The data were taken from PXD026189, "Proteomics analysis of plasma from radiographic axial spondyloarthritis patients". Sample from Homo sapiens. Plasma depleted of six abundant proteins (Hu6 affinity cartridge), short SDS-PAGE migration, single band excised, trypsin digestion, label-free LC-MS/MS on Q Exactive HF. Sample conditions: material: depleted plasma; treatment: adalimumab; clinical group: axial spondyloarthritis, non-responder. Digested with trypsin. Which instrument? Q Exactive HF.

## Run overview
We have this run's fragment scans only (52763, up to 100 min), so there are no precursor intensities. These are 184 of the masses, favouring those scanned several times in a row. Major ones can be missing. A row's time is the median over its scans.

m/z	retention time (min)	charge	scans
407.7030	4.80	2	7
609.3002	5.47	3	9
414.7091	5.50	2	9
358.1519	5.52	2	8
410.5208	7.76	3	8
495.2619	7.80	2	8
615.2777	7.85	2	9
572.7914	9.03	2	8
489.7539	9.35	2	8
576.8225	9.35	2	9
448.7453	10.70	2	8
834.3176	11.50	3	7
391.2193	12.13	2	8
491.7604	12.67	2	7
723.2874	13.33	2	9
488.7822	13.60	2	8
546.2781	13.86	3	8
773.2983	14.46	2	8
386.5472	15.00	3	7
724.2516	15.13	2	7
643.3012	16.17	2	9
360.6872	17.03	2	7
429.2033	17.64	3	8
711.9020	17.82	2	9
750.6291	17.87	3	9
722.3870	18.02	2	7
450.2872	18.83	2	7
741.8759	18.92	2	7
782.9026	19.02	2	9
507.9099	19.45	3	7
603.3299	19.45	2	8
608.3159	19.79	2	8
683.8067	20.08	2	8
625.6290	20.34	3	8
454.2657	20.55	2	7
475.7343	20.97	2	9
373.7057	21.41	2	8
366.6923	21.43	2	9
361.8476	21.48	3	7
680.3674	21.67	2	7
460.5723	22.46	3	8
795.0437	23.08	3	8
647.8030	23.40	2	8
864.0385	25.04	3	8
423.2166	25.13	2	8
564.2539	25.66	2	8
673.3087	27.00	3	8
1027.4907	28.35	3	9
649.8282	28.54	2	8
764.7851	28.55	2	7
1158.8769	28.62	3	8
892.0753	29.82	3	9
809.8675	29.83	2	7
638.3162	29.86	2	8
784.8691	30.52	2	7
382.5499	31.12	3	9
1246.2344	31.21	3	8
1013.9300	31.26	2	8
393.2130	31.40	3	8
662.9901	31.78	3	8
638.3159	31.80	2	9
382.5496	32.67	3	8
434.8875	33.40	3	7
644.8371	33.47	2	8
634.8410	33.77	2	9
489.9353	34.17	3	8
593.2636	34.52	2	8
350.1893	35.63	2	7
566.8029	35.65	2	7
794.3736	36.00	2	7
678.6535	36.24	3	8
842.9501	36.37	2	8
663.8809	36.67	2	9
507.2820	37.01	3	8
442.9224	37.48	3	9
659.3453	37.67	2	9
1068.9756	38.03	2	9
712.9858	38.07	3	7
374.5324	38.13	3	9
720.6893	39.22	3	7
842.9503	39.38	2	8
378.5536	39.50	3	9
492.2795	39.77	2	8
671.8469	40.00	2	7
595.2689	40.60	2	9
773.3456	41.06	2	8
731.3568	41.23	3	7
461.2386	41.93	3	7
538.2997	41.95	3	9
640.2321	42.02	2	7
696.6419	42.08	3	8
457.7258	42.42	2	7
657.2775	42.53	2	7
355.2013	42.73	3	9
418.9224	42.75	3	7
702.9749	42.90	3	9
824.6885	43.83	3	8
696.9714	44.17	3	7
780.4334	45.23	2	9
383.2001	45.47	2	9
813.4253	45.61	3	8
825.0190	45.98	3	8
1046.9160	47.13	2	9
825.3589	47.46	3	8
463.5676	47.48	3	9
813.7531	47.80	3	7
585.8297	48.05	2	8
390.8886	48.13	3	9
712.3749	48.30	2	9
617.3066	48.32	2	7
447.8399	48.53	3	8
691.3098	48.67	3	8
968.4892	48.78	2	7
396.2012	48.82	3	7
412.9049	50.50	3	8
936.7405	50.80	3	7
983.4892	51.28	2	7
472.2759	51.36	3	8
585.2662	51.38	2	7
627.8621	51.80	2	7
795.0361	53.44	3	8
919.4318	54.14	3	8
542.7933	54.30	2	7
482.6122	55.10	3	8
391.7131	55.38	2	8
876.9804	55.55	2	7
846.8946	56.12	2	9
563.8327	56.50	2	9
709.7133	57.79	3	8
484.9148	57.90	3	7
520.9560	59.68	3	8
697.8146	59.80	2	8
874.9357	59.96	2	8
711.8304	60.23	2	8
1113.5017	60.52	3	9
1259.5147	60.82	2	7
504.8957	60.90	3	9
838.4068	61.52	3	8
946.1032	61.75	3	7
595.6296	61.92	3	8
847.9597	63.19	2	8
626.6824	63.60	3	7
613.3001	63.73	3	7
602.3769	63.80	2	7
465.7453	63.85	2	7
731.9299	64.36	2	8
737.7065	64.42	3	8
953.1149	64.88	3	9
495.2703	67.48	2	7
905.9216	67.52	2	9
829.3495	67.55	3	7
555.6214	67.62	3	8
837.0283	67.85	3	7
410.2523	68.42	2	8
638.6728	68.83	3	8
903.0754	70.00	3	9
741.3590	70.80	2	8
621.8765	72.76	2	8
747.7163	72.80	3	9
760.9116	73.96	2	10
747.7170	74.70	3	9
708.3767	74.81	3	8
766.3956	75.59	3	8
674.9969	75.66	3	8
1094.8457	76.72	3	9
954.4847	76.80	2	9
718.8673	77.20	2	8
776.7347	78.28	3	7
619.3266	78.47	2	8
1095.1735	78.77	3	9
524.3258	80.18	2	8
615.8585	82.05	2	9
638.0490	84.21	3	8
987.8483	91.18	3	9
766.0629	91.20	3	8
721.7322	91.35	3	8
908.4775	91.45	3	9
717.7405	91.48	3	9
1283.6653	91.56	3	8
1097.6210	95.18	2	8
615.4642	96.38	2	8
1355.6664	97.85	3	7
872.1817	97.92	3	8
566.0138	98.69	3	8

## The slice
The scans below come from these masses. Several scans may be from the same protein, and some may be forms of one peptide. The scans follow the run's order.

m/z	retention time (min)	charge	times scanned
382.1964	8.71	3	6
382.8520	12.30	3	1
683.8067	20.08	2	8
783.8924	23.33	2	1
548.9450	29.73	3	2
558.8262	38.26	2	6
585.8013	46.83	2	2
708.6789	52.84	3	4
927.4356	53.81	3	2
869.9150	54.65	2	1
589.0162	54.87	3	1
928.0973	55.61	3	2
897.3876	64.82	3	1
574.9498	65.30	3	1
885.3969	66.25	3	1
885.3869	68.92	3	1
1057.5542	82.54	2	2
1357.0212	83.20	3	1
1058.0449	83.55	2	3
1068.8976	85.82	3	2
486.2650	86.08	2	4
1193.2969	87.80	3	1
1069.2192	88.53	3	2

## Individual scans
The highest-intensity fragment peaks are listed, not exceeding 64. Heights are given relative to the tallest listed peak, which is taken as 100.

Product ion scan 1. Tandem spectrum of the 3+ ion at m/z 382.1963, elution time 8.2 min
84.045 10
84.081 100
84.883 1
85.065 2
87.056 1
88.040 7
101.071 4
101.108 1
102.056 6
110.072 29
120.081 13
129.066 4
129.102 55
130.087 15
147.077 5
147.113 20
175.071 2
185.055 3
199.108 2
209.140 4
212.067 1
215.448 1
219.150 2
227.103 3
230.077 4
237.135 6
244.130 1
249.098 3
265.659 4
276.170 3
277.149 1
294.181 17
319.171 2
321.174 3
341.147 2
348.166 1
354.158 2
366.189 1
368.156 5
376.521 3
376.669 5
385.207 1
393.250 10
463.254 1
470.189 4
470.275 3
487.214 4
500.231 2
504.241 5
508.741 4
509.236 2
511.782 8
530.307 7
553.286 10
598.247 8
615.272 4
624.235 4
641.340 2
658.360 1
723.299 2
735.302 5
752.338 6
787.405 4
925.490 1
Assignment: KDNEQHVFK, 99%
Protein: Complement factor B (CFB, P00751)
Fragment annotation:
84.045 10 E-18 immonium
84.081 100 K-17 immonium
84.883 1 ?
85.065 2 ?
87.056 1 N immonium
88.040 7 D immonium
101.071 4 Q immonium
101.108 1 a1
102.056 6 E immonium
110.072 29 H immonium
120.081 13 F immonium
129.066 4 ?
129.102 55 y1-18
130.087 15 y1-17
147.077 5 ?
147.113 20 y1
175.071 2 ?
185.055 3 ?
199.108 2 ?
209.140 4 HV-28 internal
212.067 1 ?
215.448 1 ?
219.150 2 ?
227.103 3 b2-17
230.077 4 DN internal
237.135 6 HV internal
244.130 1 b2
249.098 3 ?
265.659 4 y4^2
276.170 3 y2-18
277.149 1 ?
294.181 17 y2
319.171 2 ?
321.174 3 y5-17^2
341.147 2 b3-17
348.166 1 ?
354.158 2 ?
366.189 1 ?
368.156 5 b6-17^2
376.521 3 p-17^3
376.669 5 b6^2
385.207 1 y6-18^2
393.250 10 y3
463.254 1 ?
470.189 4 b4-17
470.275 3 ?
487.214 4 b4
500.231 2 y8-17^2
504.241 5 ?
508.741 4 y8^2
509.236 2 ?
511.782 8 ?
530.307 7 y4
553.286 10 ?
598.247 8 b5-17
615.272 4 b5
624.235 4 ?
641.340 2 y5-17
658.360 1 y5
723.299 2 ?
735.302 5 b6-17
752.338 6 b6
787.405 4 y6
925.490 1 ?

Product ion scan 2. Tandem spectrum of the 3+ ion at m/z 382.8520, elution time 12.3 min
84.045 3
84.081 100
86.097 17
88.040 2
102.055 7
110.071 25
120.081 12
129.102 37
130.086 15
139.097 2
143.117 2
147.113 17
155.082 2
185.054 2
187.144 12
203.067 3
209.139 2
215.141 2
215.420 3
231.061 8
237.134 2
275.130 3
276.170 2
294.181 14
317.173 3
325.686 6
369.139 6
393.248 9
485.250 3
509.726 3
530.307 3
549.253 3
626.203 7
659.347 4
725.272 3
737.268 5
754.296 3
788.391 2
Relative to scan 1, this peptide measures about 1.97 Da heavier. Shared peaks include scan 1's y1, y2, y3 and y4. Moved by the same mass, divided by the ion's charge: that scan's b6 to 754.296, y8^2 to 509.726.
Assignment: KDN(deam)EQ(deam)HVFK, 95%
Protein: Complement factor B (CFB, P00751)
Fragment annotation:
84.045 3 E-18 immonium
84.081 100 K-17 immonium
86.097 17 ?
88.040 2 D immonium
102.055 7 E immonium
110.071 25 H immonium
120.081 12 F immonium
129.102 37 y1-18
130.086 15 y1-17
139.097 2 ?
143.117 2 ?
147.113 17 y1
155.082 2 ?
185.054 2 ?
187.144 12 ?
203.067 3 ?
209.139 2 ?
215.141 2 ?
215.420 3 ?
231.061 8 ?
237.134 2 ?
275.130 3 ?
276.170 2 y2-18
294.181 14 y2
317.173 3 ?
325.686 6 ?
369.139 6 b6-17^2
393.248 9 y3
485.250 3 ?
509.726 3 y8^2
530.307 3 y4
549.253 3 ?
626.203 7 ?
659.347 4 y5
725.272 3 ?
737.268 5 b6-17
754.296 3 b6
788.391 2 y6

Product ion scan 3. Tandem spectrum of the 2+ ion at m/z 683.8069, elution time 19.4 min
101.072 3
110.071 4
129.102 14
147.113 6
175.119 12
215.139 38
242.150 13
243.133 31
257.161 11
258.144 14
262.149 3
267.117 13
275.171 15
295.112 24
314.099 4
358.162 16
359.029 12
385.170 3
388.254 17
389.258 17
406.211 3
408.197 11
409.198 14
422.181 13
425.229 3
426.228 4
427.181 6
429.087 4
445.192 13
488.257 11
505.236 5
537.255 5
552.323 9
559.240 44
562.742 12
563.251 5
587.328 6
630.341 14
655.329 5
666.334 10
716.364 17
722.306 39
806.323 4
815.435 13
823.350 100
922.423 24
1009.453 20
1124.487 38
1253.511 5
Assignment: LEDSVTYHC(cam)SR, 99%
Protein: Complement factor B (CFB, P00751)
Fragment annotation:
101.072 3 ?
110.071 4 H immonium
129.102 14 ?
147.113 6 ?
175.119 12 y1
215.139 38 a2
242.150 13 ?
243.133 31 b2
257.161 11 ?
258.144 14 ?
262.149 3 y2
267.117 13 ?
275.171 15 ?
295.112 24 ?
314.099 4 ?
358.162 16 b3
359.029 12 ?
385.170 3 ?
388.254 17 ?
389.258 17 ?
406.211 3 ?
408.197 11 ?
409.198 14 ?
422.181 13 y3
425.229 3 ?
426.228 4 ?
427.181 6 b4-18
429.087 4 ?
445.192 13 b4
488.257 11 ?
505.236 5 y8^2
537.255 5 ?
552.323 9 ?
559.240 44 y4
562.742 12 y9^2
563.251 5 ?
587.328 6 ?
630.341 14 ?
655.329 5 ?
666.334 10 ?
716.364 17 ?
722.306 39 y5
806.323 4 y6-17
815.435 13 ?
823.350 100 y6
922.423 24 y7
1009.453 20 y8
1124.487 38 y9
1253.511 5 y10

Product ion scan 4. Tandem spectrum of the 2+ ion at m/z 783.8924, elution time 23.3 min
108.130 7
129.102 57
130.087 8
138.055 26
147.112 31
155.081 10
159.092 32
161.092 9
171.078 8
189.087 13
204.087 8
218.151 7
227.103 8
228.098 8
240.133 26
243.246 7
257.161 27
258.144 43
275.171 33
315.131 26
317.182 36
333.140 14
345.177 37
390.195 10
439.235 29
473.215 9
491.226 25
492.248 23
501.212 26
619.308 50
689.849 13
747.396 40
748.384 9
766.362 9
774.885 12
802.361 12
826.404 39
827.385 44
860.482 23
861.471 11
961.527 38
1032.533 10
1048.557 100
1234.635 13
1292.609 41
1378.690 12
Assignment: STGSWSTLKTQDQK, 99%
Protein: Complement factor B (CFB, P00751)
Fragment annotation:
108.130 7 ?
129.102 57 y1-18
130.087 8 y1-17
138.055 26 ?
147.112 31 y1
155.081 10 ?
159.092 32 W immonium
161.092 9 a2
171.078 8 b2-18
189.087 13 b2
204.087 8 ?
218.151 7 ?
227.103 8 ?
228.098 8 b3-18
240.133 26 ?
243.246 7 ?
257.161 27 y2-18
258.144 43 y2-17
275.171 33 y2
315.131 26 b4-18
317.182 36 ?
333.140 14 b4
345.177 37 ?
390.195 10 y3
439.235 29 ?
473.215 9 ?
491.226 25 ?
492.248 23 ?
501.212 26 b5-18
619.308 50 y5
689.849 13 y12^2
747.396 40 y6
748.384 9 ?
766.362 9 ?
774.885 12 p-18^2
802.361 12 b8-18
826.404 39 ?
827.385 44 ?
860.482 23 y7
861.471 11 ?
961.527 38 y8
1032.533 10 ?
1048.557 100 y9
1234.635 13 y10
1292.609 41 b12
1378.690 12 y12

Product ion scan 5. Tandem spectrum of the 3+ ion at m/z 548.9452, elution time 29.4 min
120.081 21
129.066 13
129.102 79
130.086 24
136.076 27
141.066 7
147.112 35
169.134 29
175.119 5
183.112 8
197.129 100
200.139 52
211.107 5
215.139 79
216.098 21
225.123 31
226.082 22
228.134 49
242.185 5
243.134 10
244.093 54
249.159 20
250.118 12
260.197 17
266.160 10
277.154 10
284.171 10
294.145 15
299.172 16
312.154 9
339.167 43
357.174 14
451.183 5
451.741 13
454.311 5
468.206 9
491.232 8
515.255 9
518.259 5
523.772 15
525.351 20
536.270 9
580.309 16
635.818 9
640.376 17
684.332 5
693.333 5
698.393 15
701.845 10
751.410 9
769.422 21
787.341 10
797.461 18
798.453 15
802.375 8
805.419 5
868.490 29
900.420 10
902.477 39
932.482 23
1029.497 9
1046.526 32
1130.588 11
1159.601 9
Assignment: Q(deam)LNEINYEDHKLK, 95%
Protein: Complement factor B (CFB, P00751)
Fragment annotation:
120.081 21 ?
129.066 13 ?
129.102 79 y1-18
130.086 24 y1-17
136.076 27 Y immonium
141.066 7 ?
147.112 35 y1
169.134 29 ?
175.119 5 ?
183.112 8 ?
197.129 100 ?
200.139 52 ?
211.107 5 ?
215.139 79 a2
216.098 21 ?
225.123 31 b2-18
226.082 22 ?
228.134 49 ?
242.185 5 y2-18
243.134 10 b2
244.093 54 ?
249.159 20 ?
250.118 12 ?
260.197 17 y2
266.160 10 ?
277.154 10 ?
284.171 10 ?
294.145 15 ?
299.172 16 ?
312.154 9 ?
339.167 43 b3-18
357.174 14 b3
451.183 5 ?
451.741 13 ?
454.311 5 ?
468.206 9 b4-18
491.232 8 ?
515.255 9 y8-17^2
518.259 5 ?
523.772 15 y8^2
525.351 20 y4
536.270 9 ?
580.309 16 y9^2
635.818 9 y10-18^2
640.376 17 y5
684.332 5 ?
693.333 5 ?
698.393 15 ?
701.845 10 y11^2
751.410 9 y6-18
769.422 21 y6
787.341 10 ?
797.461 18 ?
798.453 15 ?
802.375 8 ?
805.419 5 ?
868.490 29 ?
900.420 10 ?
902.477 39 ?
932.482 23 y7
1029.497 9 y8-17
1046.526 32 y8
1130.588 11 ?
1159.601 9 y9

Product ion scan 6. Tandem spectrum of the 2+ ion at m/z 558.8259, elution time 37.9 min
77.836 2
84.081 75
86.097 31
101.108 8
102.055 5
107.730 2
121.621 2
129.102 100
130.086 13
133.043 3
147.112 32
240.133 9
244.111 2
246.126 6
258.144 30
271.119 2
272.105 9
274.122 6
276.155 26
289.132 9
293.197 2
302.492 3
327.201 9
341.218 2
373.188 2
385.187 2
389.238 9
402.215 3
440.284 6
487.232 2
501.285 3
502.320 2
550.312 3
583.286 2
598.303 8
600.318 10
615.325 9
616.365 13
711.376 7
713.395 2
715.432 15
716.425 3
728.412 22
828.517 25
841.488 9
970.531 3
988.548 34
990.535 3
Assignment: KC(cam)LVNLIEK, 99%
Protein: Complement factor B (CFB, P00751)
Fragment annotation:
77.836 2 ?
84.081 75 K-17 immonium
86.097 31 L/I immonium
101.108 8 a1
102.055 5 E immonium
107.730 2 ?
121.621 2 ?
129.102 100 y1-18
130.086 13 y1-17
133.043 3 C(cam) immonium
147.112 32 y1
240.133 9 ?
244.111 2 ?
246.126 6 C(cam)L-28 internal
258.144 30 y2-18
271.119 2 b2-18
272.105 9 b2-17
274.122 6 C(cam)L internal
276.155 26 y2
289.132 9 b2
293.197 2 ?
302.492 3 ?
327.201 9 LVN internal
341.218 2 NLI internal
373.188 2 C(cam)LV internal
385.187 2 b3-17
389.238 9 y3
402.215 3 b3
440.284 6 LVNL internal
487.232 2 C(cam)LVN internal
501.285 3 b4
502.320 2 y4
550.312 3 p-17^2
583.286 2 ?
598.303 8 b5-17
600.318 10 ?
615.325 9 b5
616.365 13 y5
711.376 7 ?
713.395 2 ?
715.432 15 y6
716.425 3 ?
728.412 22 b6
828.517 25 y7
841.488 9 b7
970.531 3 b8
988.548 34 y8
990.535 3 ?

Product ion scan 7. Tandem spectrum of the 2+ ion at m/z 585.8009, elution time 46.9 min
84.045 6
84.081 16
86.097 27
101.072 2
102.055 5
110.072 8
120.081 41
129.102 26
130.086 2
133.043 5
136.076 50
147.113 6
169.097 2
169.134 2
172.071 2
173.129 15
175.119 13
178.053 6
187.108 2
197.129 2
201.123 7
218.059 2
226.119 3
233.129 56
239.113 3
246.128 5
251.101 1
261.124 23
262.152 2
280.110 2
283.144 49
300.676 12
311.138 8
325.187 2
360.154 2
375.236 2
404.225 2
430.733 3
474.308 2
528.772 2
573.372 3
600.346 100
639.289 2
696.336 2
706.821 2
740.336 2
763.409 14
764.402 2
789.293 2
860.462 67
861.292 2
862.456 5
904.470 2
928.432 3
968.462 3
Assignment: FYPYPVQTR, 98%
Protein: Complement factor B (CFB, P00751)
Fragment annotation:
84.045 6 Q-17 immonium
84.081 16 ?
86.097 27 ?
101.072 2 Q immonium
102.055 5 ?
110.072 8 ?
120.081 41 F immonium
129.102 26 ?
130.086 2 ?
133.043 5 ?
136.076 50 Y immonium
147.113 6 ?
169.097 2 ?
169.134 2 PV-28 internal
172.071 2 ?
173.129 15 ?
175.119 13 y1
178.053 6 ?
187.108 2 ?
197.129 2 PV internal
201.123 7 ?
218.059 2 ?
226.119 3 ?
233.129 56 YP-28 internal
239.113 3 ?
246.128 5 ?
251.101 1 ?
261.124 23 YP internal
262.152 2 ?
280.110 2 ?
283.144 49 a2
300.676 12 y5^2
311.138 8 b2
325.187 2 PVQ internal
360.154 2 ?
375.236 2 ?
404.225 2 y3
430.733 3 y7^2
474.308 2 ?
528.772 2 ?
573.372 3 ?
600.346 100 y5
639.289 2 ?
696.336 2 ?
706.821 2 ?
740.336 2 ?
763.409 14 y6
764.402 2 ?
789.293 2 ?
860.462 67 y7
861.292 2 ?
862.456 5 ?
904.470 2 ?
928.432 3 ?
968.462 3 ?

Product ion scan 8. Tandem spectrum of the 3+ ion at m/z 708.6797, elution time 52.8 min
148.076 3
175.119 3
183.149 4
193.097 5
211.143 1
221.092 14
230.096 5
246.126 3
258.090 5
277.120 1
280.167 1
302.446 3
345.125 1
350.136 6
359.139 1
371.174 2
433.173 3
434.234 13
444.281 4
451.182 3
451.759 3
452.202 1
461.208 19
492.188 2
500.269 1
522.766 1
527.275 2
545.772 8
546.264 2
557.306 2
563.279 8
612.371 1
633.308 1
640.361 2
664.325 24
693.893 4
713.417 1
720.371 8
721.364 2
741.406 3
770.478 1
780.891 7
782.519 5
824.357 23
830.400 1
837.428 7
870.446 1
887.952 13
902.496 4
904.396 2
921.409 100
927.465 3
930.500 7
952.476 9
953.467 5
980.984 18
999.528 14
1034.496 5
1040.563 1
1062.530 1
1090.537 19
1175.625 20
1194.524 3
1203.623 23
Assignment: YGQ(deam)TIRPIC(cam)LPC(cam)TEGTTR, 99%
Protein: Complement factor B (CFB, P00751)
Fragment annotation:
148.076 3 ?
175.119 3 y1
183.149 4 PI-28 internal
193.097 5 a2
211.143 1 PI internal
221.092 14 b2
230.096 5 PC(cam)-28 internal
246.126 3 ?
258.090 5 PC(cam) internal
277.120 1 ?
280.167 1 ?
302.446 3 ?
345.125 1 ?
350.136 6 b3
359.139 1 PC(cam)T internal
371.174 2 PIC(cam) internal
433.173 3 b4-18
434.234 13 y4
444.281 4 ?
451.182 3 b4
451.759 3 ?
452.202 1 y8-18^2
461.208 19 y8^2
492.188 2 ?
500.269 1 ?
522.766 1 ?
527.275 2 RPIC(cam) internal
545.772 8 b9^2
546.264 2 ?
557.306 2 ?
563.279 8 y5
612.371 1 ?
633.308 1 ?
640.361 2 ?
664.325 24 y6
693.893 4 ?
713.417 1 ?
720.371 8 b6
721.364 2 ?
741.406 3 ?
770.478 1 ?
780.891 7 y13^2
782.519 5 ?
824.357 23 y7
830.400 1 ?
837.428 7 y14^2
870.446 1 ?
887.952 13 y15^2
902.496 4 ?
904.396 2 ?
921.409 100 y8
927.465 3 ?
930.500 7 b8
952.476 9 y16^2
953.467 5 ?
980.984 18 y17^2
999.528 14 ?
1034.496 5 y9
1040.563 1 ?
1062.530 1 ?
1090.537 19 b9
1175.625 20 a10
1194.524 3 y10
1203.623 23 b10

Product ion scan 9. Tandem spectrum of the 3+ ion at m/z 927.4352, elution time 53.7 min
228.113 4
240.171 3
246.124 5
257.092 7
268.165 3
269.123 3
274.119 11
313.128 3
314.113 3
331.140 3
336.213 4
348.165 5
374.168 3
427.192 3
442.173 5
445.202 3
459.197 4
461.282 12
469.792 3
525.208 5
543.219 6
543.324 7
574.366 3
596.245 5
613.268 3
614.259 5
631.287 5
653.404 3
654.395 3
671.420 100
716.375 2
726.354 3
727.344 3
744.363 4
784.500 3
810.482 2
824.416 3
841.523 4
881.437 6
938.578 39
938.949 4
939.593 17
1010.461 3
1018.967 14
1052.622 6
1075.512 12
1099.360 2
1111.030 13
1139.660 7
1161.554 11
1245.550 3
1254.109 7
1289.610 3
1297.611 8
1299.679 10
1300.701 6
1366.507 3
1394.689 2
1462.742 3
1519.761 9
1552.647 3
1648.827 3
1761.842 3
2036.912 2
Assignment: WSGQTAIC(cam)DNGAGYC(cam)SNPGIPIGTRK, 99%
Protein: Complement factor B (CFB, P00751)
Fragment annotation:
228.113 4 ?
240.171 3 ?
246.124 5 a2
257.092 7 ?
268.165 3 PGI internal
269.123 3 NPG internal
274.119 11 b2
313.128 3 b3-18
314.113 3 ?
331.140 3 b3
336.213 4 y6^2
348.165 5 ?
374.168 3 SGQT internal
427.192 3 ?
442.173 5 b4-17
445.202 3 ?
459.197 4 b4
461.282 12 y4
469.792 3 y9^2
525.208 5 ?
543.219 6 b5-17
543.324 7 ?
574.366 3 y5
596.245 5 ?
613.268 3 b6-18
614.259 5 b6-17
631.287 5 b6
653.404 3 y6-18
654.395 3 y6-17
671.420 100 y6
716.375 2 a7
726.354 3 b7-18
727.344 3 b7-17
744.363 4 b7
784.500 3 y7
810.482 2 ?
824.416 3 y16^2
841.523 4 y8
881.437 6 y17^2
938.578 39 y9
938.949 4 y18^2
939.593 17 ?
1010.461 3 y19-17^2
1018.967 14 y19^2
1052.622 6 y10
1075.512 12 y20^2
1099.360 2 ?
1111.030 13 y21^2
1139.660 7 y11
1161.554 11 y22^2
1245.550 3 ?
1254.109 7 y24^2
1289.610 3 ?
1297.611 8 y25^2
1299.679 10 y12
1300.701 6 ?
1366.507 3 ?
1394.689 2 ?
1462.742 3 y13
1519.761 9 y14
1552.647 3 ?
1648.827 3 ?
1761.842 3 y17
2036.912 2 y19

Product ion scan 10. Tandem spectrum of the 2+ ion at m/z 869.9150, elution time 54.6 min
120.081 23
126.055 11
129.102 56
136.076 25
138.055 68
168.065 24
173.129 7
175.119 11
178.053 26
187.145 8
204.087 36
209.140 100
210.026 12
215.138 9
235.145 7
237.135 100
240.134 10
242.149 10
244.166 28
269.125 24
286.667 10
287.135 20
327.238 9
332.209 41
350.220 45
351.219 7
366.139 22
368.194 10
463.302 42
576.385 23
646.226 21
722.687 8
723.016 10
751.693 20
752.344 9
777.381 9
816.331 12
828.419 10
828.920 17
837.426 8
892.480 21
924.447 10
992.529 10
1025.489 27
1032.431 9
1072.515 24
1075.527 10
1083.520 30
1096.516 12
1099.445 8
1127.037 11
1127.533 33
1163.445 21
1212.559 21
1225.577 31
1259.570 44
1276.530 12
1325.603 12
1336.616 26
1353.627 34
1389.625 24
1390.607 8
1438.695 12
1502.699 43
Assignment: HVIILMTDGLHNM(ox)GGD, 85%; none of these, 15%
Protein: Complement factor B (CFB, P00751)
Fragment annotation:
120.081 23 ?
126.055 11 ?
129.102 56 ?
136.076 25 ?
138.055 68 ?
168.065 24 ?
173.129 7 ?
175.119 11 ?
178.053 26 ?
187.145 8 ?
204.087 36 ?
209.140 100 a2
210.026 12 ?
215.138 9 ?
235.145 7 ?
237.135 100 b2
240.134 10 ?
242.149 10 ?
244.166 28 ?
269.125 24 ?
286.667 10 ?
287.135 20 ?
327.238 9 ?
332.209 41 b3-18
350.220 45 b3
351.219 7 ?
366.139 22 ?
368.194 10 ?
463.302 42 b4
576.385 23 b5
646.226 21 y6
722.687 8 ?
723.016 10 ?
751.693 20 ?
752.344 9 ?
777.381 9 ?
816.331 12 y8
828.419 10 ?
828.920 17 ?
837.426 8 ?
892.480 21 ?
924.447 10 ?
992.529 10 ?
1025.489 27 ?
1032.431 9 ?
1072.515 24 ?
1075.527 10 ?
1083.520 30 ?
1096.516 12 ?
1099.445 8 y11-64
1127.037 11 ?
1127.533 33 ?
1163.445 21 y11
1212.559 21 ?
1225.577 31 ?
1259.570 44 ?
1276.530 12 y12
1325.603 12 ?
1336.616 26 ?
1353.627 34 ?
1389.625 24 y13
1390.607 8 ?
1438.695 12 y14-64
1502.699 43 y14

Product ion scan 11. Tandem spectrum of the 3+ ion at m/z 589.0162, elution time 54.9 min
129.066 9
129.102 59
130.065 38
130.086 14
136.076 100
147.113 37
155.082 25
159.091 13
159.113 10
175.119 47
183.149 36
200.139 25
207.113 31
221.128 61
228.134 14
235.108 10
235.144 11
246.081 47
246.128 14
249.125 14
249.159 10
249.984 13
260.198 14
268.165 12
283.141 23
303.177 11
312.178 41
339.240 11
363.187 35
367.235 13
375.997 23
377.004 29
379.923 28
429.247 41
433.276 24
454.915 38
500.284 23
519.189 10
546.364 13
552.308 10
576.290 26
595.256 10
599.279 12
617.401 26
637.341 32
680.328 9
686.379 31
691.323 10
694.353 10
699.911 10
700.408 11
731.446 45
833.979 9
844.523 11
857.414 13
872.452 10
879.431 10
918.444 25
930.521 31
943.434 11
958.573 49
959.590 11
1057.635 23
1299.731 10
Assignment: VGPLVNQVNINALASKK, 99%
Protein: Complement factor B (CFB, P00751)
Fragment annotation:
129.066 9 ?
129.102 59 a2
130.065 38 ?
130.086 14 y1-17
136.076 100 ?
147.113 37 y1
155.082 25 ?
159.091 13 ?
159.113 10 ?
175.119 47 ?
183.149 36 ?
200.139 25 ?
207.113 31 ?
221.128 61 ?
228.134 14 ?
235.108 10 ?
235.144 11 ?
246.081 47 ?
246.128 14 ?
249.125 14 ?
249.159 10 ?
249.984 13 ?
260.198 14 ?
268.165 12 GPL internal
283.141 23 ?
303.177 11 ?
312.178 41 ?
339.240 11 a4
363.187 35 ?
367.235 13 b4
375.997 23 ?
377.004 29 ?
379.923 28 ?
429.247 41 ?
433.276 24 y4
454.915 38 ?
500.284 23 ?
519.189 10 ?
546.364 13 y5
552.308 10 ?
576.290 26 ?
595.256 10 ?
599.279 12 ?
617.401 26 y6
637.341 32 ?
680.328 9 ?
686.379 31 ?
691.323 10 ?
694.353 10 ?
699.911 10 y13^2
700.408 11 y13^2 M+1
731.446 45 y7
833.979 9 ?
844.523 11 y8
857.414 13 ?
872.452 10 ?
879.431 10 ?
918.444 25 ?
930.521 31 ?
943.434 11 ?
958.573 49 y9
959.590 11 ?
1057.635 23 y10
1299.731 10 y12

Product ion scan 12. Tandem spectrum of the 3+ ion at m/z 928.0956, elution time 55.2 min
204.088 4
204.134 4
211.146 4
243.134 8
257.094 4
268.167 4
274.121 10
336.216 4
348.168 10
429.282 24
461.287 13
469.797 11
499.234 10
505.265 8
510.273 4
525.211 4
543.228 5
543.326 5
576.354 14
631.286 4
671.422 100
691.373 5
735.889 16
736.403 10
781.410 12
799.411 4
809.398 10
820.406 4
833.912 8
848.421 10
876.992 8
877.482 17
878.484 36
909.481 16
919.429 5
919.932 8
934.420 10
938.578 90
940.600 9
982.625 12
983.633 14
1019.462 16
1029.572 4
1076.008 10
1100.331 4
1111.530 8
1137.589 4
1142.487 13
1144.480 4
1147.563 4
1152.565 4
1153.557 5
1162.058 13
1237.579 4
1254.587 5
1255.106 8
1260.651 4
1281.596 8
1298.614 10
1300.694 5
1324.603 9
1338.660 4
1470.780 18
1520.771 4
Assignment: WSGQTAIC(cam)DNGAGYC(cam)SN(deam)PGIPIGTRK isolated at M+1, 90%
Protein: Complement factor B (CFB, P00751)
Fragment annotation:
204.088 4 ?
204.134 4 ?
211.146 4 IP internal
243.134 8 ?
257.094 4 ?
268.167 4 PGI internal
274.121 10 b2
336.216 4 y6^2
348.168 10 ?
429.282 24 ?
461.287 13 y4
469.797 11 y9^2
499.234 10 ?
505.265 8 ?
510.273 4 ?
525.211 4 ?
543.228 5 b5-17
543.326 5 ?
576.354 14 ?
631.286 4 b6
671.422 100 y6
691.373 5 ?
735.889 16 ?
736.403 10 ?
781.410 12 ?
799.411 4 ?
809.398 10 ?
820.406 4 ?
833.912 8 ?
848.421 10 ?
876.992 8 ?
877.482 17 ?
878.484 36 ?
909.481 16 ?
919.429 5 ?
919.932 8 ?
934.420 10 ?
938.578 90 y9
940.600 9 ?
982.625 12 ?
983.633 14 ?
1019.462 16 y19^2
1029.572 4 ?
1076.008 10 y20^2
1100.331 4 ?
1111.530 8 y21^2
1137.589 4 ?
1142.487 13 ?
1144.480 4 ?
1147.563 4 ?
1152.565 4 ?
1153.557 5 y22-17^2
1162.058 13 y22^2
1237.579 4 ?
1254.587 5 y24^2
1255.106 8 ?
1260.651 4 ?
1281.596 8 ?
1298.614 10 ?
1300.694 5 y12
1324.603 9 ?
1338.660 4 ?
1470.780 18 ?
1520.771 4 y14

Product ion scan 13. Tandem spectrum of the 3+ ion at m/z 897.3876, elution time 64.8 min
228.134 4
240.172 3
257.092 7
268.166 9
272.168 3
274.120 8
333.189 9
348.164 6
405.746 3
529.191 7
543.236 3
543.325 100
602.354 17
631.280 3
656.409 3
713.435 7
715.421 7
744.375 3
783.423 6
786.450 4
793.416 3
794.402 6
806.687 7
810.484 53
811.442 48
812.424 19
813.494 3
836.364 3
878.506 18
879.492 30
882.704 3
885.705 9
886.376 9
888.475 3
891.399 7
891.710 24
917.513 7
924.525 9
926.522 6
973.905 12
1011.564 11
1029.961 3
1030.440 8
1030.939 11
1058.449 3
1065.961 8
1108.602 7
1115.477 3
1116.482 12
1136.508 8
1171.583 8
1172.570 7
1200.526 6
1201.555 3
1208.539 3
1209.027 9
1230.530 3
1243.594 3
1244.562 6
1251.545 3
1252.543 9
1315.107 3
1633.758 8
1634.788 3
Compared with scan 9, the neutral mass is about 90.14 Da lighter. The peaks in common include that scan's b2, b6 and b7. Shifted by that mass, divided by the ion's charge: scan 9's y19^2 to 973.905 (y18^2 here), y20^2 to 1030.440 (y19^2 here), y21^2 to 1065.961 (y20^2 here), y22^2 to 1116.482 (y21^2 here), y24^2 to 1209.027 (y23^2 here).
Assignment: WSGQTAIC(cam)DNGAGYC(cam)SNPGIPIGTR plus a potassium ion in place of a proton (+37.956 Da), site not determined, 90%
Protein: Complement factor B (CFB, P00751)
Fragment annotation:
228.134 4 ?
240.172 3 ?
257.092 7 ?
268.166 9 PGI internal
272.168 3 y5^2
274.120 8 b2
333.189 9 y3
348.164 6 ?
405.746 3 y8^2
529.191 7 ?
543.236 3 ?
543.325 100 y5
602.354 17 ?
631.280 3 b6
656.409 3 y6
713.435 7 y7
715.421 7 ?
744.375 3 b7
783.423 6 ?
786.450 4 ?
793.416 3 ?
794.402 6 ?
806.687 7 ?
810.484 53 y8
811.442 48 ?
812.424 19 ?
813.494 3 ?
836.364 3 ?
878.506 18 ?
879.492 30 ?
882.704 3 ?
885.705 9 ?
886.376 9 b8-18
888.475 3 ?
891.399 7 p-18^3
891.710 24 p-17^3
917.513 7 ?
924.525 9 y9
926.522 6 ?
973.905 12 y18^2
1011.564 11 y10
1029.961 3 ?
1030.440 8 y19^2
1030.939 11 y19^2 M+1
1058.449 3 ?
1065.961 8 y20^2
1108.602 7 ?
1115.477 3 ?
1116.482 12 y21^2
1136.508 8 ?
1171.583 8 y11
1172.570 7 ?
1200.526 6 y23-17^2
1201.555 3 ?
1208.539 3 ?
1209.027 9 y23^2
1230.530 3 ?
1243.594 3 ?
1244.562 6 ?
1251.545 3 ?
1252.543 9 y24^2
1315.107 3 ?
1633.758 8 y16
1634.788 3 ?

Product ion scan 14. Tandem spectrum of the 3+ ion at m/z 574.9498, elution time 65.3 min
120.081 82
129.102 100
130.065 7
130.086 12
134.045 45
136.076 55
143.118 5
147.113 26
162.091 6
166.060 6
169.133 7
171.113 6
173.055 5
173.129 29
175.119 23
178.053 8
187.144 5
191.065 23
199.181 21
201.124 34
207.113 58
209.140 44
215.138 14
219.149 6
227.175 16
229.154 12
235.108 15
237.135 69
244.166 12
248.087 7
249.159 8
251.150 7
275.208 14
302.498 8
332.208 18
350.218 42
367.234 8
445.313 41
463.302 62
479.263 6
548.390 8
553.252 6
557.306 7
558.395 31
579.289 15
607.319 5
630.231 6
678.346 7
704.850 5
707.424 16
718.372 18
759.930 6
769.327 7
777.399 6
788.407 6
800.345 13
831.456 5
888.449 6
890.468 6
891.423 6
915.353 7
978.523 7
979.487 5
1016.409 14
Against scan 10, the neutral mass is about 15.99 Da lighter. The peaks in common include that scan's b2, b3 and b4. Moved by the same mass: scan 10's y6 to 630.231, y8 to 800.345.
Assignment: HVIILMTDGLHNMGGD, 99%
Protein: Complement factor B (CFB, P00751)
Fragment annotation:
120.081 82 ?
129.102 100 ?
130.065 7 ?
130.086 12 ?
134.045 45 y1
136.076 55 ?
143.118 5 ?
147.113 26 ?
162.091 6 ?
166.060 6 ?
169.133 7 ?
171.113 6 ?
173.055 5 y2-18
173.129 29 ?
175.119 23 ?
178.053 8 ?
187.144 5 ?
191.065 23 y2
199.181 21 ?
201.124 34 ?
207.113 58 ?
209.140 44 a2
215.138 14 ?
219.149 6 ?
227.175 16 ?
229.154 12 ?
235.108 15 ?
237.135 69 b2
244.166 12 ?
248.087 7 y3
249.159 8 ?
251.150 7 ?
275.208 14 ?
302.498 8 ?
332.208 18 b3-18
350.218 42 b3
367.234 8 ?
445.313 41 ?
463.302 62 b4
479.263 6 ?
548.390 8 ?
553.252 6 ?
557.306 7 ?
558.395 31 ?
579.289 15 ?
607.319 5 ?
630.231 6 y6
678.346 7 ?
704.850 5 ?
707.424 16 b6
718.372 18 ?
759.930 6 ?
769.327 7 ?
777.399 6 ?
788.407 6 ?
800.345 13 y8
831.456 5 ?
888.449 6 ?
890.468 6 ?
891.423 6 ?
915.353 7 y9
978.523 7 ?
979.487 5 ?
1016.409 14 y10

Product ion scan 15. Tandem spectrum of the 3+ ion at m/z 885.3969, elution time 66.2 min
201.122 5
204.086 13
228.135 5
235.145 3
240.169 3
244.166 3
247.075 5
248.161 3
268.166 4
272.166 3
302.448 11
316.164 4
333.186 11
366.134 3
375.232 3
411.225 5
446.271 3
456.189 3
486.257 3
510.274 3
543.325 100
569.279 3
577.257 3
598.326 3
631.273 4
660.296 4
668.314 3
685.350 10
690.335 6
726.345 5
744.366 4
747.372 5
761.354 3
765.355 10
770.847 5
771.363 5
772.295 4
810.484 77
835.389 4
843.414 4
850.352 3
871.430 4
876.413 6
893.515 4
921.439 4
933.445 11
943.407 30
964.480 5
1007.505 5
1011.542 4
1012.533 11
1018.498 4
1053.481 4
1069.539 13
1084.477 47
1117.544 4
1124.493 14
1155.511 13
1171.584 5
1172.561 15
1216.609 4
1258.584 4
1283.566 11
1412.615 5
Assignment: WSGQTAIC(cam)DNGAGYC(cam)SN(deam)PGIPIGTR isolated at M+1, 55%; WSGQTAIC(cam)DN(deam)GAGYC(cam)SN(deam)PGIPIGTR, 20%; WSGQTAIC(cam)DN(deam)GAGYC(cam)SNPGIPIGTR isolated at M+1, 10%; none of these, 15%
Protein: Complement factor B (CFB, P00751)
Fragment annotation (top candidate):
201.122 5 ?
204.086 13 ?
228.135 5 ?
235.145 3 ?
240.169 3 ?
244.166 3 ?
247.075 5 ?
248.161 3 ?
268.166 4 PGI internal
272.166 3 y5^2
302.448 11 ?
316.164 4 y3-17
333.186 11 y3
366.134 3 ?
375.232 3 ?
411.225 5 ?
446.271 3 y4
456.189 3 ?
486.257 3 ?
510.274 3 ?
543.325 100 y5
569.279 3 ?
577.257 3 ?
598.326 3 ?
631.273 4 b6
660.296 4 ?
668.314 3 y12^2
685.350 10 ?
690.335 6 ?
726.345 5 b7-18
744.366 4 b7
747.372 5 ?
761.354 3 ?
765.355 10 ?
770.847 5 ?
771.363 5 ?
772.295 4 ?
810.484 77 y8
835.389 4 ?
843.414 4 ?
850.352 3 ?
871.430 4 ?
876.413 6 ?
893.515 4 ?
921.439 4 ?
933.445 11 ?
943.407 30 ?
964.480 5 ?
1007.505 5 ?
1011.542 4 ?
1012.533 11 y10
1018.498 4 ?
1053.481 4 ?
1069.539 13 ?
1084.477 47 ?
1117.544 4 ?
1124.493 14 ?
1155.511 13 ?
1171.584 5 ?
1172.561 15 y11
1216.609 4 ?
1258.584 4 ?
1283.566 11 ?
1412.615 5 ?

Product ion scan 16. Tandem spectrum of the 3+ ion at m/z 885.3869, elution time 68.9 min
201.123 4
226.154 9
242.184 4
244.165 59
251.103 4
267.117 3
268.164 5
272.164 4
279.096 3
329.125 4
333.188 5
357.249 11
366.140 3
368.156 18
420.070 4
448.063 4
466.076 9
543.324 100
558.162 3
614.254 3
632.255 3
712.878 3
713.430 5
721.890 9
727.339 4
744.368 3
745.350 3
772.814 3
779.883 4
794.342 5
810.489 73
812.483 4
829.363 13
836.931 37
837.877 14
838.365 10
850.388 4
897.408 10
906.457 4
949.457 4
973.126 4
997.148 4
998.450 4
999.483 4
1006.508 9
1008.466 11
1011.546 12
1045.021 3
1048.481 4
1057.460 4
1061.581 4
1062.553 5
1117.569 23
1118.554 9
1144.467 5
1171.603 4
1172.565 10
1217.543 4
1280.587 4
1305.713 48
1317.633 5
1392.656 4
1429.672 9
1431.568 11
Assignment: WSGQTAIC(cam)DN(deam)GAGYC(cam)SN(deam)PGIPIGTR, 30%; WSGQ(deam)TAIC(cam)DN(deam)GAGYC(cam)SNPGIPIGTR, 25%; WSGQ(deam)TAIC(cam)DNGAGYC(cam)SN(deam)PGIPIGTR, 15%; WSGQTAIC(cam)DN(deam)GAGYC(cam)SNPGIPIGTR isolated at M+1, 5%; none of these, 25%
Protein: Complement factor B (CFB, P00751), if the peptide is right
Fragment annotation (top candidate):
201.123 4 ?
226.154 9 ?
242.184 4 ?
244.165 59 ?
251.103 4 ?
267.117 3 ?
268.164 5 PGI internal
272.164 4 y5^2
279.096 3 ?
329.125 4 ?
333.188 5 y3
357.249 11 ?
366.140 3 ?
368.156 18 ?
420.070 4 ?
448.063 4 ?
466.076 9 ?
543.324 100 y5
558.162 3 ?
614.254 3 b6-17
632.255 3 ?
712.878 3 ?
713.430 5 y7
721.890 9 ?
727.339 4 b7-17
744.368 3 b7
745.350 3 ?
772.814 3 ?
779.883 4 ?
794.342 5 ?
810.489 73 y8
812.483 4 ?
829.363 13 ?
836.931 37 ?
837.877 14 ?
838.365 10 ?
850.388 4 ?
897.408 10 ?
906.457 4 ?
949.457 4 ?
973.126 4 ?
997.148 4 ?
998.450 4 ?
999.483 4 ?
1006.508 9 ?
1008.466 11 ?
1011.546 12 ?
1045.021 3 ?
1048.481 4 ?
1057.460 4 ?
1061.581 4 ?
1062.553 5 ?
1117.569 23 ?
1118.554 9 ?
1144.467 5 ?
1171.603 4 ?
1172.565 10 y11
1217.543 4 ?
1280.587 4 ?
1305.713 48 ?
1317.633 5 y12-18
1392.656 4 y13
1429.672 9 ?
1431.568 11 ?

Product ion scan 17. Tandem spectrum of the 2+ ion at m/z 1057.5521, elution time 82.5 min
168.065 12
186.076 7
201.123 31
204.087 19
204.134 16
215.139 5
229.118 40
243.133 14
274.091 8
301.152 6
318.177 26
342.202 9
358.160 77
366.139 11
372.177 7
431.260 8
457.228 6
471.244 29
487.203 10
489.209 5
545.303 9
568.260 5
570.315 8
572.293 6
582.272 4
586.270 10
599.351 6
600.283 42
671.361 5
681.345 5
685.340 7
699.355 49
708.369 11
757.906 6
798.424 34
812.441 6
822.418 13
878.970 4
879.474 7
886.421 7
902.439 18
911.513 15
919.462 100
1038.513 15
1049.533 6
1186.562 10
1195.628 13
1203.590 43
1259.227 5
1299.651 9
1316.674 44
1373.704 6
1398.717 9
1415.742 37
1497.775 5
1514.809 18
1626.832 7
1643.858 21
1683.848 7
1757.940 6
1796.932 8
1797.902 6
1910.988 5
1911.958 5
Assignment: DLEIEVVLFHPNYNINGK, 99%
Protein: Complement factor B (CFB, P00751)
Fragment annotation:
168.065 12 ?
186.076 7 ?
201.123 31 a2
204.087 19 ?
204.134 16 y2
215.139 5 LE-28 internal
229.118 40 b2
243.133 14 LE internal
274.091 8 ?
301.152 6 y3-17
318.177 26 y3
342.202 9 IEV internal
358.160 77 b3
366.139 11 ?
372.177 7 EIE internal
431.260 8 y4
457.228 6 ?
471.244 29 b4
487.203 10 ?
489.209 5 PNYN internal
545.303 9 y5
568.260 5 ?
570.315 8 ?
572.293 6 a5
582.272 4 b5-18
586.270 10 ?
599.351 6 ?
600.283 42 b5
671.361 5 a6
681.345 5 b6-18
685.340 7 ?
699.355 49 b6
708.369 11 y6
757.906 6 y13^2
798.424 34 b7
812.441 6 ?
822.418 13 ?
878.970 4 y15^2
879.474 7 y15^2 M+1
886.421 7 ?
902.439 18 y8-17
911.513 15 b8
919.462 100 y8
1038.513 15 ?
1049.533 6 ?
1186.562 10 y10-17
1195.628 13 b10
1203.590 43 y10
1259.227 5 ?
1299.651 9 y11-17
1316.674 44 y11
1373.704 6 ?
1398.717 9 y12-17
1415.742 37 y12
1497.775 5 y13-17
1514.809 18 y13
1626.832 7 y14-17
1643.858 21 y14
1683.848 7 b14
1757.940 6 ?
1796.932 8 b15
1797.902 6 ?
1910.988 5 ?
1911.958 5 ?

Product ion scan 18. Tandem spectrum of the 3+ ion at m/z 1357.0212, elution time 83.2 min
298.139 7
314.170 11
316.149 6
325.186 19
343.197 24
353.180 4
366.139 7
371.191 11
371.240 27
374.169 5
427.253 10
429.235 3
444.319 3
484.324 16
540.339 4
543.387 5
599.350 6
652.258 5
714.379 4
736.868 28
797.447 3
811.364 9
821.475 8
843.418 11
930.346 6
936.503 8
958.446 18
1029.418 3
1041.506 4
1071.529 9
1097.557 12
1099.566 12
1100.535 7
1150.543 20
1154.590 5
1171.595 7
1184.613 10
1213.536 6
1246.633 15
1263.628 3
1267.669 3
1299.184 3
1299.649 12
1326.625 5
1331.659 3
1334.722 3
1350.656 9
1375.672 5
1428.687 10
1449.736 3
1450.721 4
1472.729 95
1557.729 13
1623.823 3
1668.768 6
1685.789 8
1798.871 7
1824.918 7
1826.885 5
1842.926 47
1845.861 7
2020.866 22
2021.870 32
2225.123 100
Assignment: DLEIEVVLFHPNYNIN(deam)GKKEAGIPEFYDYDVALIK isolated at M+2, 65%; DLEIEVVLFHPNYN(deam)INGKKEAGIPEFYDYDVALIK isolated at M+2, 10%; DLEIEVVLFHPN(deam)YNINGKKEAGIPEFYDYDVALIK isolated at M+2, 10%; none of these, 15%
Protein: Complement factor B (CFB, P00751)
Fragment annotation (top candidate):
298.139 7 ?
314.170 11 ?
316.149 6 ?
325.186 19 ?
343.197 24 ?
353.180 4 ?
366.139 7 ?
371.191 11 EAGI internal
371.240 27 ?
374.169 5 PEF internal
427.253 10 ?
429.235 3 ?
444.319 3 y4
484.324 16 ?
540.339 4 ?
543.387 5 y5
599.350 6 ?
652.258 5 PEFYD internal
714.379 4 ?
736.868 28 y12^2
797.447 3 ?
811.364 9 ?
821.475 8 y7
843.418 11 ?
930.346 6 ?
936.503 8 y8
958.446 18 ?
1029.418 3 ?
1041.506 4 ?
1071.529 9 ?
1097.557 12 ?
1099.566 12 y9
1100.535 7 ?
1150.543 20 ?
1154.590 5 ?
1171.595 7 ?
1184.613 10 ?
1213.536 6 ?
1246.633 15 y10
1263.628 3 ?
1267.669 3 ?
1299.184 3 ?
1299.649 12 ?
1326.625 5 ?
1331.659 3 ?
1334.722 3 ?
1350.656 9 ?
1375.672 5 y11
1428.687 10 ?
1449.736 3 ?
1450.721 4 ?
1472.729 95 y12
1557.729 13 ?
1623.823 3 ?
1668.768 6 ?
1685.789 8 ?
1798.871 7 ?
1824.918 7 y16-18
1826.885 5 ?
1842.926 47 y16
1845.861 7 ?
2020.866 22 ?
2021.870 32 ?
2225.123 100 ?

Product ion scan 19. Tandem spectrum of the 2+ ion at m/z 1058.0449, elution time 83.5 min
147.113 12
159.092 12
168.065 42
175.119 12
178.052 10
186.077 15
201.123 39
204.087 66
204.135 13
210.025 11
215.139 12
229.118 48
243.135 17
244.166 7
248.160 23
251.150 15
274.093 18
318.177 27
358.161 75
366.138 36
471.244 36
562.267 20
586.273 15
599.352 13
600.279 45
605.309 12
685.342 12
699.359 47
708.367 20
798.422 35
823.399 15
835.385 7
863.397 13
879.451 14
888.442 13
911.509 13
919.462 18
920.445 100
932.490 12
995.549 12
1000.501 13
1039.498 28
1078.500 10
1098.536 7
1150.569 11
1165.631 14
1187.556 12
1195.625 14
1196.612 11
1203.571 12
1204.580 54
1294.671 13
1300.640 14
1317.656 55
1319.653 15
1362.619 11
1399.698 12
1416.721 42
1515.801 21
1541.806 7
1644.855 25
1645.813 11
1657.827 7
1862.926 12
Against scan 17, this peptide measures about 0.99 Da heavier. Recurring here: that scan's b5, b6, b7, b8, b10, y2, y3 and y6. Moved by the same mass: that scan's y8 to 920.445, y10 to 1204.580, y11 to 1317.656, y12 to 1416.721, y13 to 1515.801.
Assignment: DLEIEVVLFHPN(deam)YNINGK, 98%
Protein: Complement factor B (CFB, P00751)
Fragment annotation:
147.113 12 y1
159.092 12 ?
168.065 42 ?
175.119 12 ?
178.052 10 ?
186.077 15 ?
201.123 39 a2
204.087 66 ?
204.135 13 y2
210.025 11 ?
215.139 12 LE-28 internal
229.118 48 b2
243.135 17 LE internal
244.166 7 ?
248.160 23 ?
251.150 15 ?
274.093 18 ?
318.177 27 y3
358.161 75 b3
366.138 36 ?
471.244 36 b4
562.267 20 ?
586.273 15 ?
599.352 13 ?
600.279 45 b5
605.309 12 ?
685.342 12 ?
699.359 47 b6
708.367 20 y6
798.422 35 b7
823.399 15 y7
835.385 7 ?
863.397 13 ?
879.451 14 y15^2
888.442 13 ?
911.509 13 b8
919.462 18 ?
920.445 100 y8
932.490 12 ?
995.549 12 ?
1000.501 13 ?
1039.498 28 ?
1078.500 10 ?
1098.536 7 ?
1150.569 11 ?
1165.631 14 ?
1187.556 12 y10-17
1195.625 14 b10
1196.612 11 ?
1203.571 12 ?
1204.580 54 y10
1294.671 13 ?
1300.640 14 y11-17
1317.656 55 y11
1319.653 15 ?
1362.619 11 ?
1399.698 12 y12-17
1416.721 42 y12
1515.801 21 y13
1541.806 7 ?
1644.855 25 y14
1645.813 11 ?
1657.827 7 ?
1862.926 12 ?

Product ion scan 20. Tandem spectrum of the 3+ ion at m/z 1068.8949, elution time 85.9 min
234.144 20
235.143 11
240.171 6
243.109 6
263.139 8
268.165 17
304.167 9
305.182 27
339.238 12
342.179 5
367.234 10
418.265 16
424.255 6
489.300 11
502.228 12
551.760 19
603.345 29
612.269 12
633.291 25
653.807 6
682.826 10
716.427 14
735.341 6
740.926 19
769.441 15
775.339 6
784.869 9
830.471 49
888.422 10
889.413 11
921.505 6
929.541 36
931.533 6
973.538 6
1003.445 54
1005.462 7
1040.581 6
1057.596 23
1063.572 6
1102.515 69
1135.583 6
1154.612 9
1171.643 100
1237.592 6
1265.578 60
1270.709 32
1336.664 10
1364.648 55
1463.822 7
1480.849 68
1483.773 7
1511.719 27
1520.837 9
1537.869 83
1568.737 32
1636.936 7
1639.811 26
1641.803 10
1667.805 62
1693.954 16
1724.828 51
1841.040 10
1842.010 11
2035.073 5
Assignment: NPREDYLDVYVFGVGPLVNQVNINALASK, 99%
Protein: Complement factor B (CFB, P00751)
Fragment annotation:
234.144 20 y2
235.143 11 VY-28 internal
240.171 6 ?
243.109 6 NQ internal
263.139 8 VY internal
268.165 17 GPL internal
304.167 9 VFG internal
305.182 27 y3
339.238 12 ?
342.179 5 VNQ internal
367.234 10 VGPL internal
418.265 16 y4
424.255 6 PLVN internal
489.300 11 y5
502.228 12 b8^2
551.760 19 b9^2
603.345 29 y6
612.269 12 b5
633.291 25 b10^2
653.807 6 ?
682.826 10 b11^2
716.427 14 y7
735.341 6 ?
740.926 19 y14^2
769.441 15 y15^2
775.339 6 b6
784.869 9 b13^2
830.471 49 y8
888.422 10 b7
889.413 11 ?
921.505 6 ?
929.541 36 y9
931.533 6 ?
973.538 6 ?
1003.445 54 b8
1005.462 7 ?
1040.581 6 y10-17
1057.596 23 y10
1063.572 6 ?
1102.515 69 b9
1135.583 6 ?
1154.612 9 y11-17
1171.643 100 y11
1237.592 6 ?
1265.578 60 b10
1270.709 32 y12
1336.664 10 ?
1364.648 55 b11
1463.822 7 y14-17
1480.849 68 y14
1483.773 7 ?
1511.719 27 b12
1520.837 9 y15-17
1537.869 83 y15
1568.737 32 b13
1636.936 7 y16
1639.811 26 a14
1641.803 10 ?
1667.805 62 b14
1693.954 16 y17
1724.828 51 b15
1841.040 10 y18
1842.010 11 ?
2035.073 5 ?

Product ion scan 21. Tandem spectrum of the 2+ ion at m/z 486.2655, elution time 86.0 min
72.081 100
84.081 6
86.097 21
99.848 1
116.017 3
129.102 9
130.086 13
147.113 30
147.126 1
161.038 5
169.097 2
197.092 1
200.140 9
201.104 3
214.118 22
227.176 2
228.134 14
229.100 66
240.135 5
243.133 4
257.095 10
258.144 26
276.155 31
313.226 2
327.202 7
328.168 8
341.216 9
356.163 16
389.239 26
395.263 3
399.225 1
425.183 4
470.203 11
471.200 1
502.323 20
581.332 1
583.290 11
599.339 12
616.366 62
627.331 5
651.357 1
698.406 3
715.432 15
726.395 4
Compared with scan 6, this peptide measures about 145.12 Da lighter. Recurring here: scan 6's y1, y2, y3, y4, y5 and y6. Moved by the same mass: scan 6's b3 to 257.095 (b2 here), b4 to 356.163 (b3 here), b5 to 470.203 (b4 here), b6 to 583.290 (b5 here).
Assignment: C(pyrocam)LVNLIEK, 75%; none of these, 25%
Protein: Complement factor B (CFB, P00751), if the peptide is right
Fragment annotation:
72.081 100 V immonium
84.081 6 K-17 immonium
86.097 21 L/I immonium
99.848 1 ?
116.017 3 a1
129.102 9 y1-18
130.086 13 y1-17
147.113 30 y1
147.126 1 ?
161.038 5 ?
169.097 2 ?
197.092 1 ?
200.140 9 NL-28 internal
201.104 3 ?
214.118 22 VN internal
227.176 2 LI internal
228.134 14 NL internal
229.100 66 a2
240.135 5 ?
243.133 4 IE internal
257.095 10 b2
258.144 26 y2-18
276.155 31 y2
313.226 2 ?
327.202 7 LVN internal
328.168 8 a3
341.216 9 NLI internal
356.163 16 b3
389.239 26 y3
395.263 3 ?
399.225 1 ?
425.183 4 ?
470.203 11 b4
471.200 1 ?
502.323 20 y4
581.332 1 ?
583.290 11 b5
599.339 12 y5-17
616.366 62 y5
627.331 5 ?
651.357 1 ?
698.406 3 y6-17
715.432 15 y6
726.395 4 ?

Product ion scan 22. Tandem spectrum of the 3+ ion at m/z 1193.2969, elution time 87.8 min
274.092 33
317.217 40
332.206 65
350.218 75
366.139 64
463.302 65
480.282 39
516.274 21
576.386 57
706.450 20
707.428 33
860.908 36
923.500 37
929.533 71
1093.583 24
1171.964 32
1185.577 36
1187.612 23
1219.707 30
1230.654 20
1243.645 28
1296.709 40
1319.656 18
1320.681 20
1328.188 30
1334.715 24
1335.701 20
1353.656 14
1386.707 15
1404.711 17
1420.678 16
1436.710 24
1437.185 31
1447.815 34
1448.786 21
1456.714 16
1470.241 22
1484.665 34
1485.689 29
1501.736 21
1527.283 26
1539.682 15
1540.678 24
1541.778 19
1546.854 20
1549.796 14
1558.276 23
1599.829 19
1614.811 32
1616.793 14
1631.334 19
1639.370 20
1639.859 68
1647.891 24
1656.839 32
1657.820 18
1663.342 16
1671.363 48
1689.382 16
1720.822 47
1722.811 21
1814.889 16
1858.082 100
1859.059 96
Relative to scan 10, the neutral mass is about 1839.05 Da heavier. Recurring here: that scan's b3, b4 and b5.
Assignment: HVIILMTDGLHNM(ox)GGDPITVIDEIRDLLYIGK, 90%
Protein: Complement factor B (CFB, P00751)
Fragment annotation:
274.092 33 ?
317.217 40 y3
332.206 65 b3-18
350.218 75 b3
366.139 64 ?
463.302 65 b4
480.282 39 y4
516.274 21 ?
576.386 57 b5
706.450 20 y6
707.428 33 b6
860.908 36 b16^2
923.500 37 b8
929.533 71 y16^2
1093.583 24 ?
1171.964 32 p-64^3
1185.577 36 ?
1187.612 23 p-17^3
1219.707 30 y10
1230.654 20 b11
1243.645 28 ?
1296.709 40 ?
1319.656 18 y24-17^2
1320.681 20 ?
1328.188 30 y24^2
1334.715 24 y11
1335.701 20 ?
1353.656 14 ?
1386.707 15 ?
1404.711 17 ?
1420.678 16 ?
1436.710 24 b26^2
1437.185 31 ?
1447.815 34 y12
1448.786 21 ?
1456.714 16 ?
1470.241 22 ?
1484.665 34 ?
1485.689 29 ?
1501.736 21 y27^2
1527.283 26 ?
1539.682 15 ?
1540.678 24 ?
1541.778 19 b15-64
1546.854 20 y13
1549.796 14 b28^2
1558.276 23 y28^2
1599.829 19 ?
1614.811 32 y29^2
1616.793 14 ?
1631.334 19 b29^2
1639.370 20 y30-64^2
1639.859 68 y30-64^2 M+1
1647.891 24 ?
1656.839 32 ?
1657.820 18 ?
1663.342 16 ?
1671.363 48 y30^2
1689.382 16 ?
1720.822 47 b16
1722.811 21 ?
1814.889 16 ?
1858.082 100 y16
1859.059 96 ?

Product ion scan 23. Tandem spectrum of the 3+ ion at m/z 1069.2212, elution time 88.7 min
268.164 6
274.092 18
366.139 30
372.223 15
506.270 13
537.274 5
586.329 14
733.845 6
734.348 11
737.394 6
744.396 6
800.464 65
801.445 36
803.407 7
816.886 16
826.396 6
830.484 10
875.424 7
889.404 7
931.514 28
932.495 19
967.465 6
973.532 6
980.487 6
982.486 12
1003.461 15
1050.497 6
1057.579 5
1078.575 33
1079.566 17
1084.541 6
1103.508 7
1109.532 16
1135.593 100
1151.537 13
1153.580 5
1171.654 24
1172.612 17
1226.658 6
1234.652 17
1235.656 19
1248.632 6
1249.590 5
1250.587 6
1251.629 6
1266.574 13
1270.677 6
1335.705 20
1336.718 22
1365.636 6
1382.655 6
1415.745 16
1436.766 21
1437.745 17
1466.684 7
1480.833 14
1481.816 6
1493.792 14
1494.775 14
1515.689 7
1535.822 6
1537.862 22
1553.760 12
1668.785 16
Against scan 20, this peptide measures about 0.98 Da heavier. The peaks in common include scan 20's y8, y11, y14 and y15. Shifted by that mass: that scan's b7 to 889.404, b9 to 1103.508, b10 to 1266.574, b11 to 1365.636, b14 to 1668.785.
Assignment: N(deam)PREDYLDVYVFGVGPLVNQVNINALASK, 80%; none of these, 20%
Protein: Complement factor B (CFB, P00751), if the peptide is right
Fragment annotation:
268.164 6 ?
274.092 18 ?
366.139 30 ?
372.223 15 ?
506.270 13 ?
537.274 5 ?
586.329 14 y11^2
733.845 6 ?
734.348 11 ?
737.394 6 ?
744.396 6 ?
800.464 65 ?
801.445 36 ?
803.407 7 ?
816.886 16 ?
826.396 6 b14-17^2
830.484 10 y8
875.424 7 ?
889.404 7 b7
931.514 28 ?
932.495 19 ?
967.465 6 ?
973.532 6 ?
980.487 6 ?
982.486 12 ?
1003.461 15 ?
1050.497 6 ?
1057.579 5 ?
1078.575 33 ?
1079.566 17 ?
1084.541 6 ?
1103.508 7 b9
1109.532 16 ?
1135.593 100 ?
1151.537 13 ?
1153.580 5 ?
1171.654 24 y11
1172.612 17 ?
1226.658 6 ?
1234.652 17 ?
1235.656 19 ?
1248.632 6 ?
1249.590 5 ?
1250.587 6 ?
1251.629 6 ?
1266.574 13 b10
1270.677 6 ?
1335.705 20 ?
1336.718 22 ?
1365.636 6 b11
1382.655 6 ?
1415.745 16 ?
1436.766 21 ?
1437.745 17 ?
1466.684 7 ?
1480.833 14 y14
1481.816 6 ?
1493.792 14 ?
1494.775 14 ?
1515.689 7 ?
1535.822 6 ?
1537.862 22 y15
1553.760 12 ?
1668.785 16 b14

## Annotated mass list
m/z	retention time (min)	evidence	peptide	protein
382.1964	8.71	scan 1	KDNEQHVFK	CFB
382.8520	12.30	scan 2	KDN(deam)EQ(deam)HVFK	CFB
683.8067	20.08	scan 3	LEDSVTYHC(cam)SR	CFB
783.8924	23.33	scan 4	STGSWSTLKTQDQK	CFB
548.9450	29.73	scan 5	Q(deam)LNEINYEDHKLK	CFB
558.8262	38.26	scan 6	KC(cam)LVNLIEK	CFB
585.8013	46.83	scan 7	FYPYPVQTR	CFB
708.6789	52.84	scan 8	YGQ(deam)TIRPIC(cam)LPC(cam)TEGTTR	CFB
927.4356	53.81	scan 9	WSGQTAIC(cam)DNGAGYC(cam)SNPGIPIGTRK	CFB
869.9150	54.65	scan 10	HVIILMTDGLHNM(ox)GGD	CFB
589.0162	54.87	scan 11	VGPLVNQVNINALASKK	CFB
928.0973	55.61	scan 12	WSGQTAIC(cam)DNGAGYC(cam)SN(deam)PGIPIGTRK isolated at M+1	CFB
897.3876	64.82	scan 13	WSGQTAIC(cam)DNGAGYC(cam)SNPGIPIGTR plus a potassium ion in place of a proton (+37.956 Da), site not determined	CFB
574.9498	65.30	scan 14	HVIILMTDGLHNMGGD	CFB
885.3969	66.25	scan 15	WSGQTAIC(cam)DNGAGYC(cam)SN(deam)PGIPIGTR isolated at M+1 (uncertain)	CFB
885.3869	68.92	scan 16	WSGQTAIC(cam)DN(deam)GAGYC(cam)SN(deam)PGIPIGTR (only a guess)	CFB, if the peptide is right
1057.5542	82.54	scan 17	DLEIEVVLFHPNYNINGK	CFB
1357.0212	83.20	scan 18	DLEIEVVLFHPNYNIN(deam)GKKEAGIPEFYDYDVALIK isolated at M+2 (uncertain)	CFB
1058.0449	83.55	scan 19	DLEIEVVLFHPN(deam)YNINGK	CFB
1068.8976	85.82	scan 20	NPREDYLDVYVFGVGPLVNQVNINALASK	CFB
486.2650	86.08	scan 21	C(pyrocam)LVNLIEK (uncertain)	CFB, if the peptide is right
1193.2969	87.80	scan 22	HVIILMTDGLHNM(ox)GGDPITVIDEIRDLLYIGK	CFB
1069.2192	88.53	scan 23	N(deam)PREDYLDVYVFGVGPLVNQVNINALASK (uncertain)	CFB, if the peptide is right

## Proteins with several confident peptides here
- Scans 1, 2, 3, 4, 5, 6, 7, 8, 9, 10, 11, 12, 13, 14, 15, 17, 18, 19, 20 and 22: 15 peptides of Complement factor B (CFB, P00751). These scans cover residues 66-74, 78-91, 151-176, 183-193, 291-299, 338-350, 382-413, 417-454, 547-581 and 588-605 of its 764 residues. Scans 16, 21 and 23 may belong here too.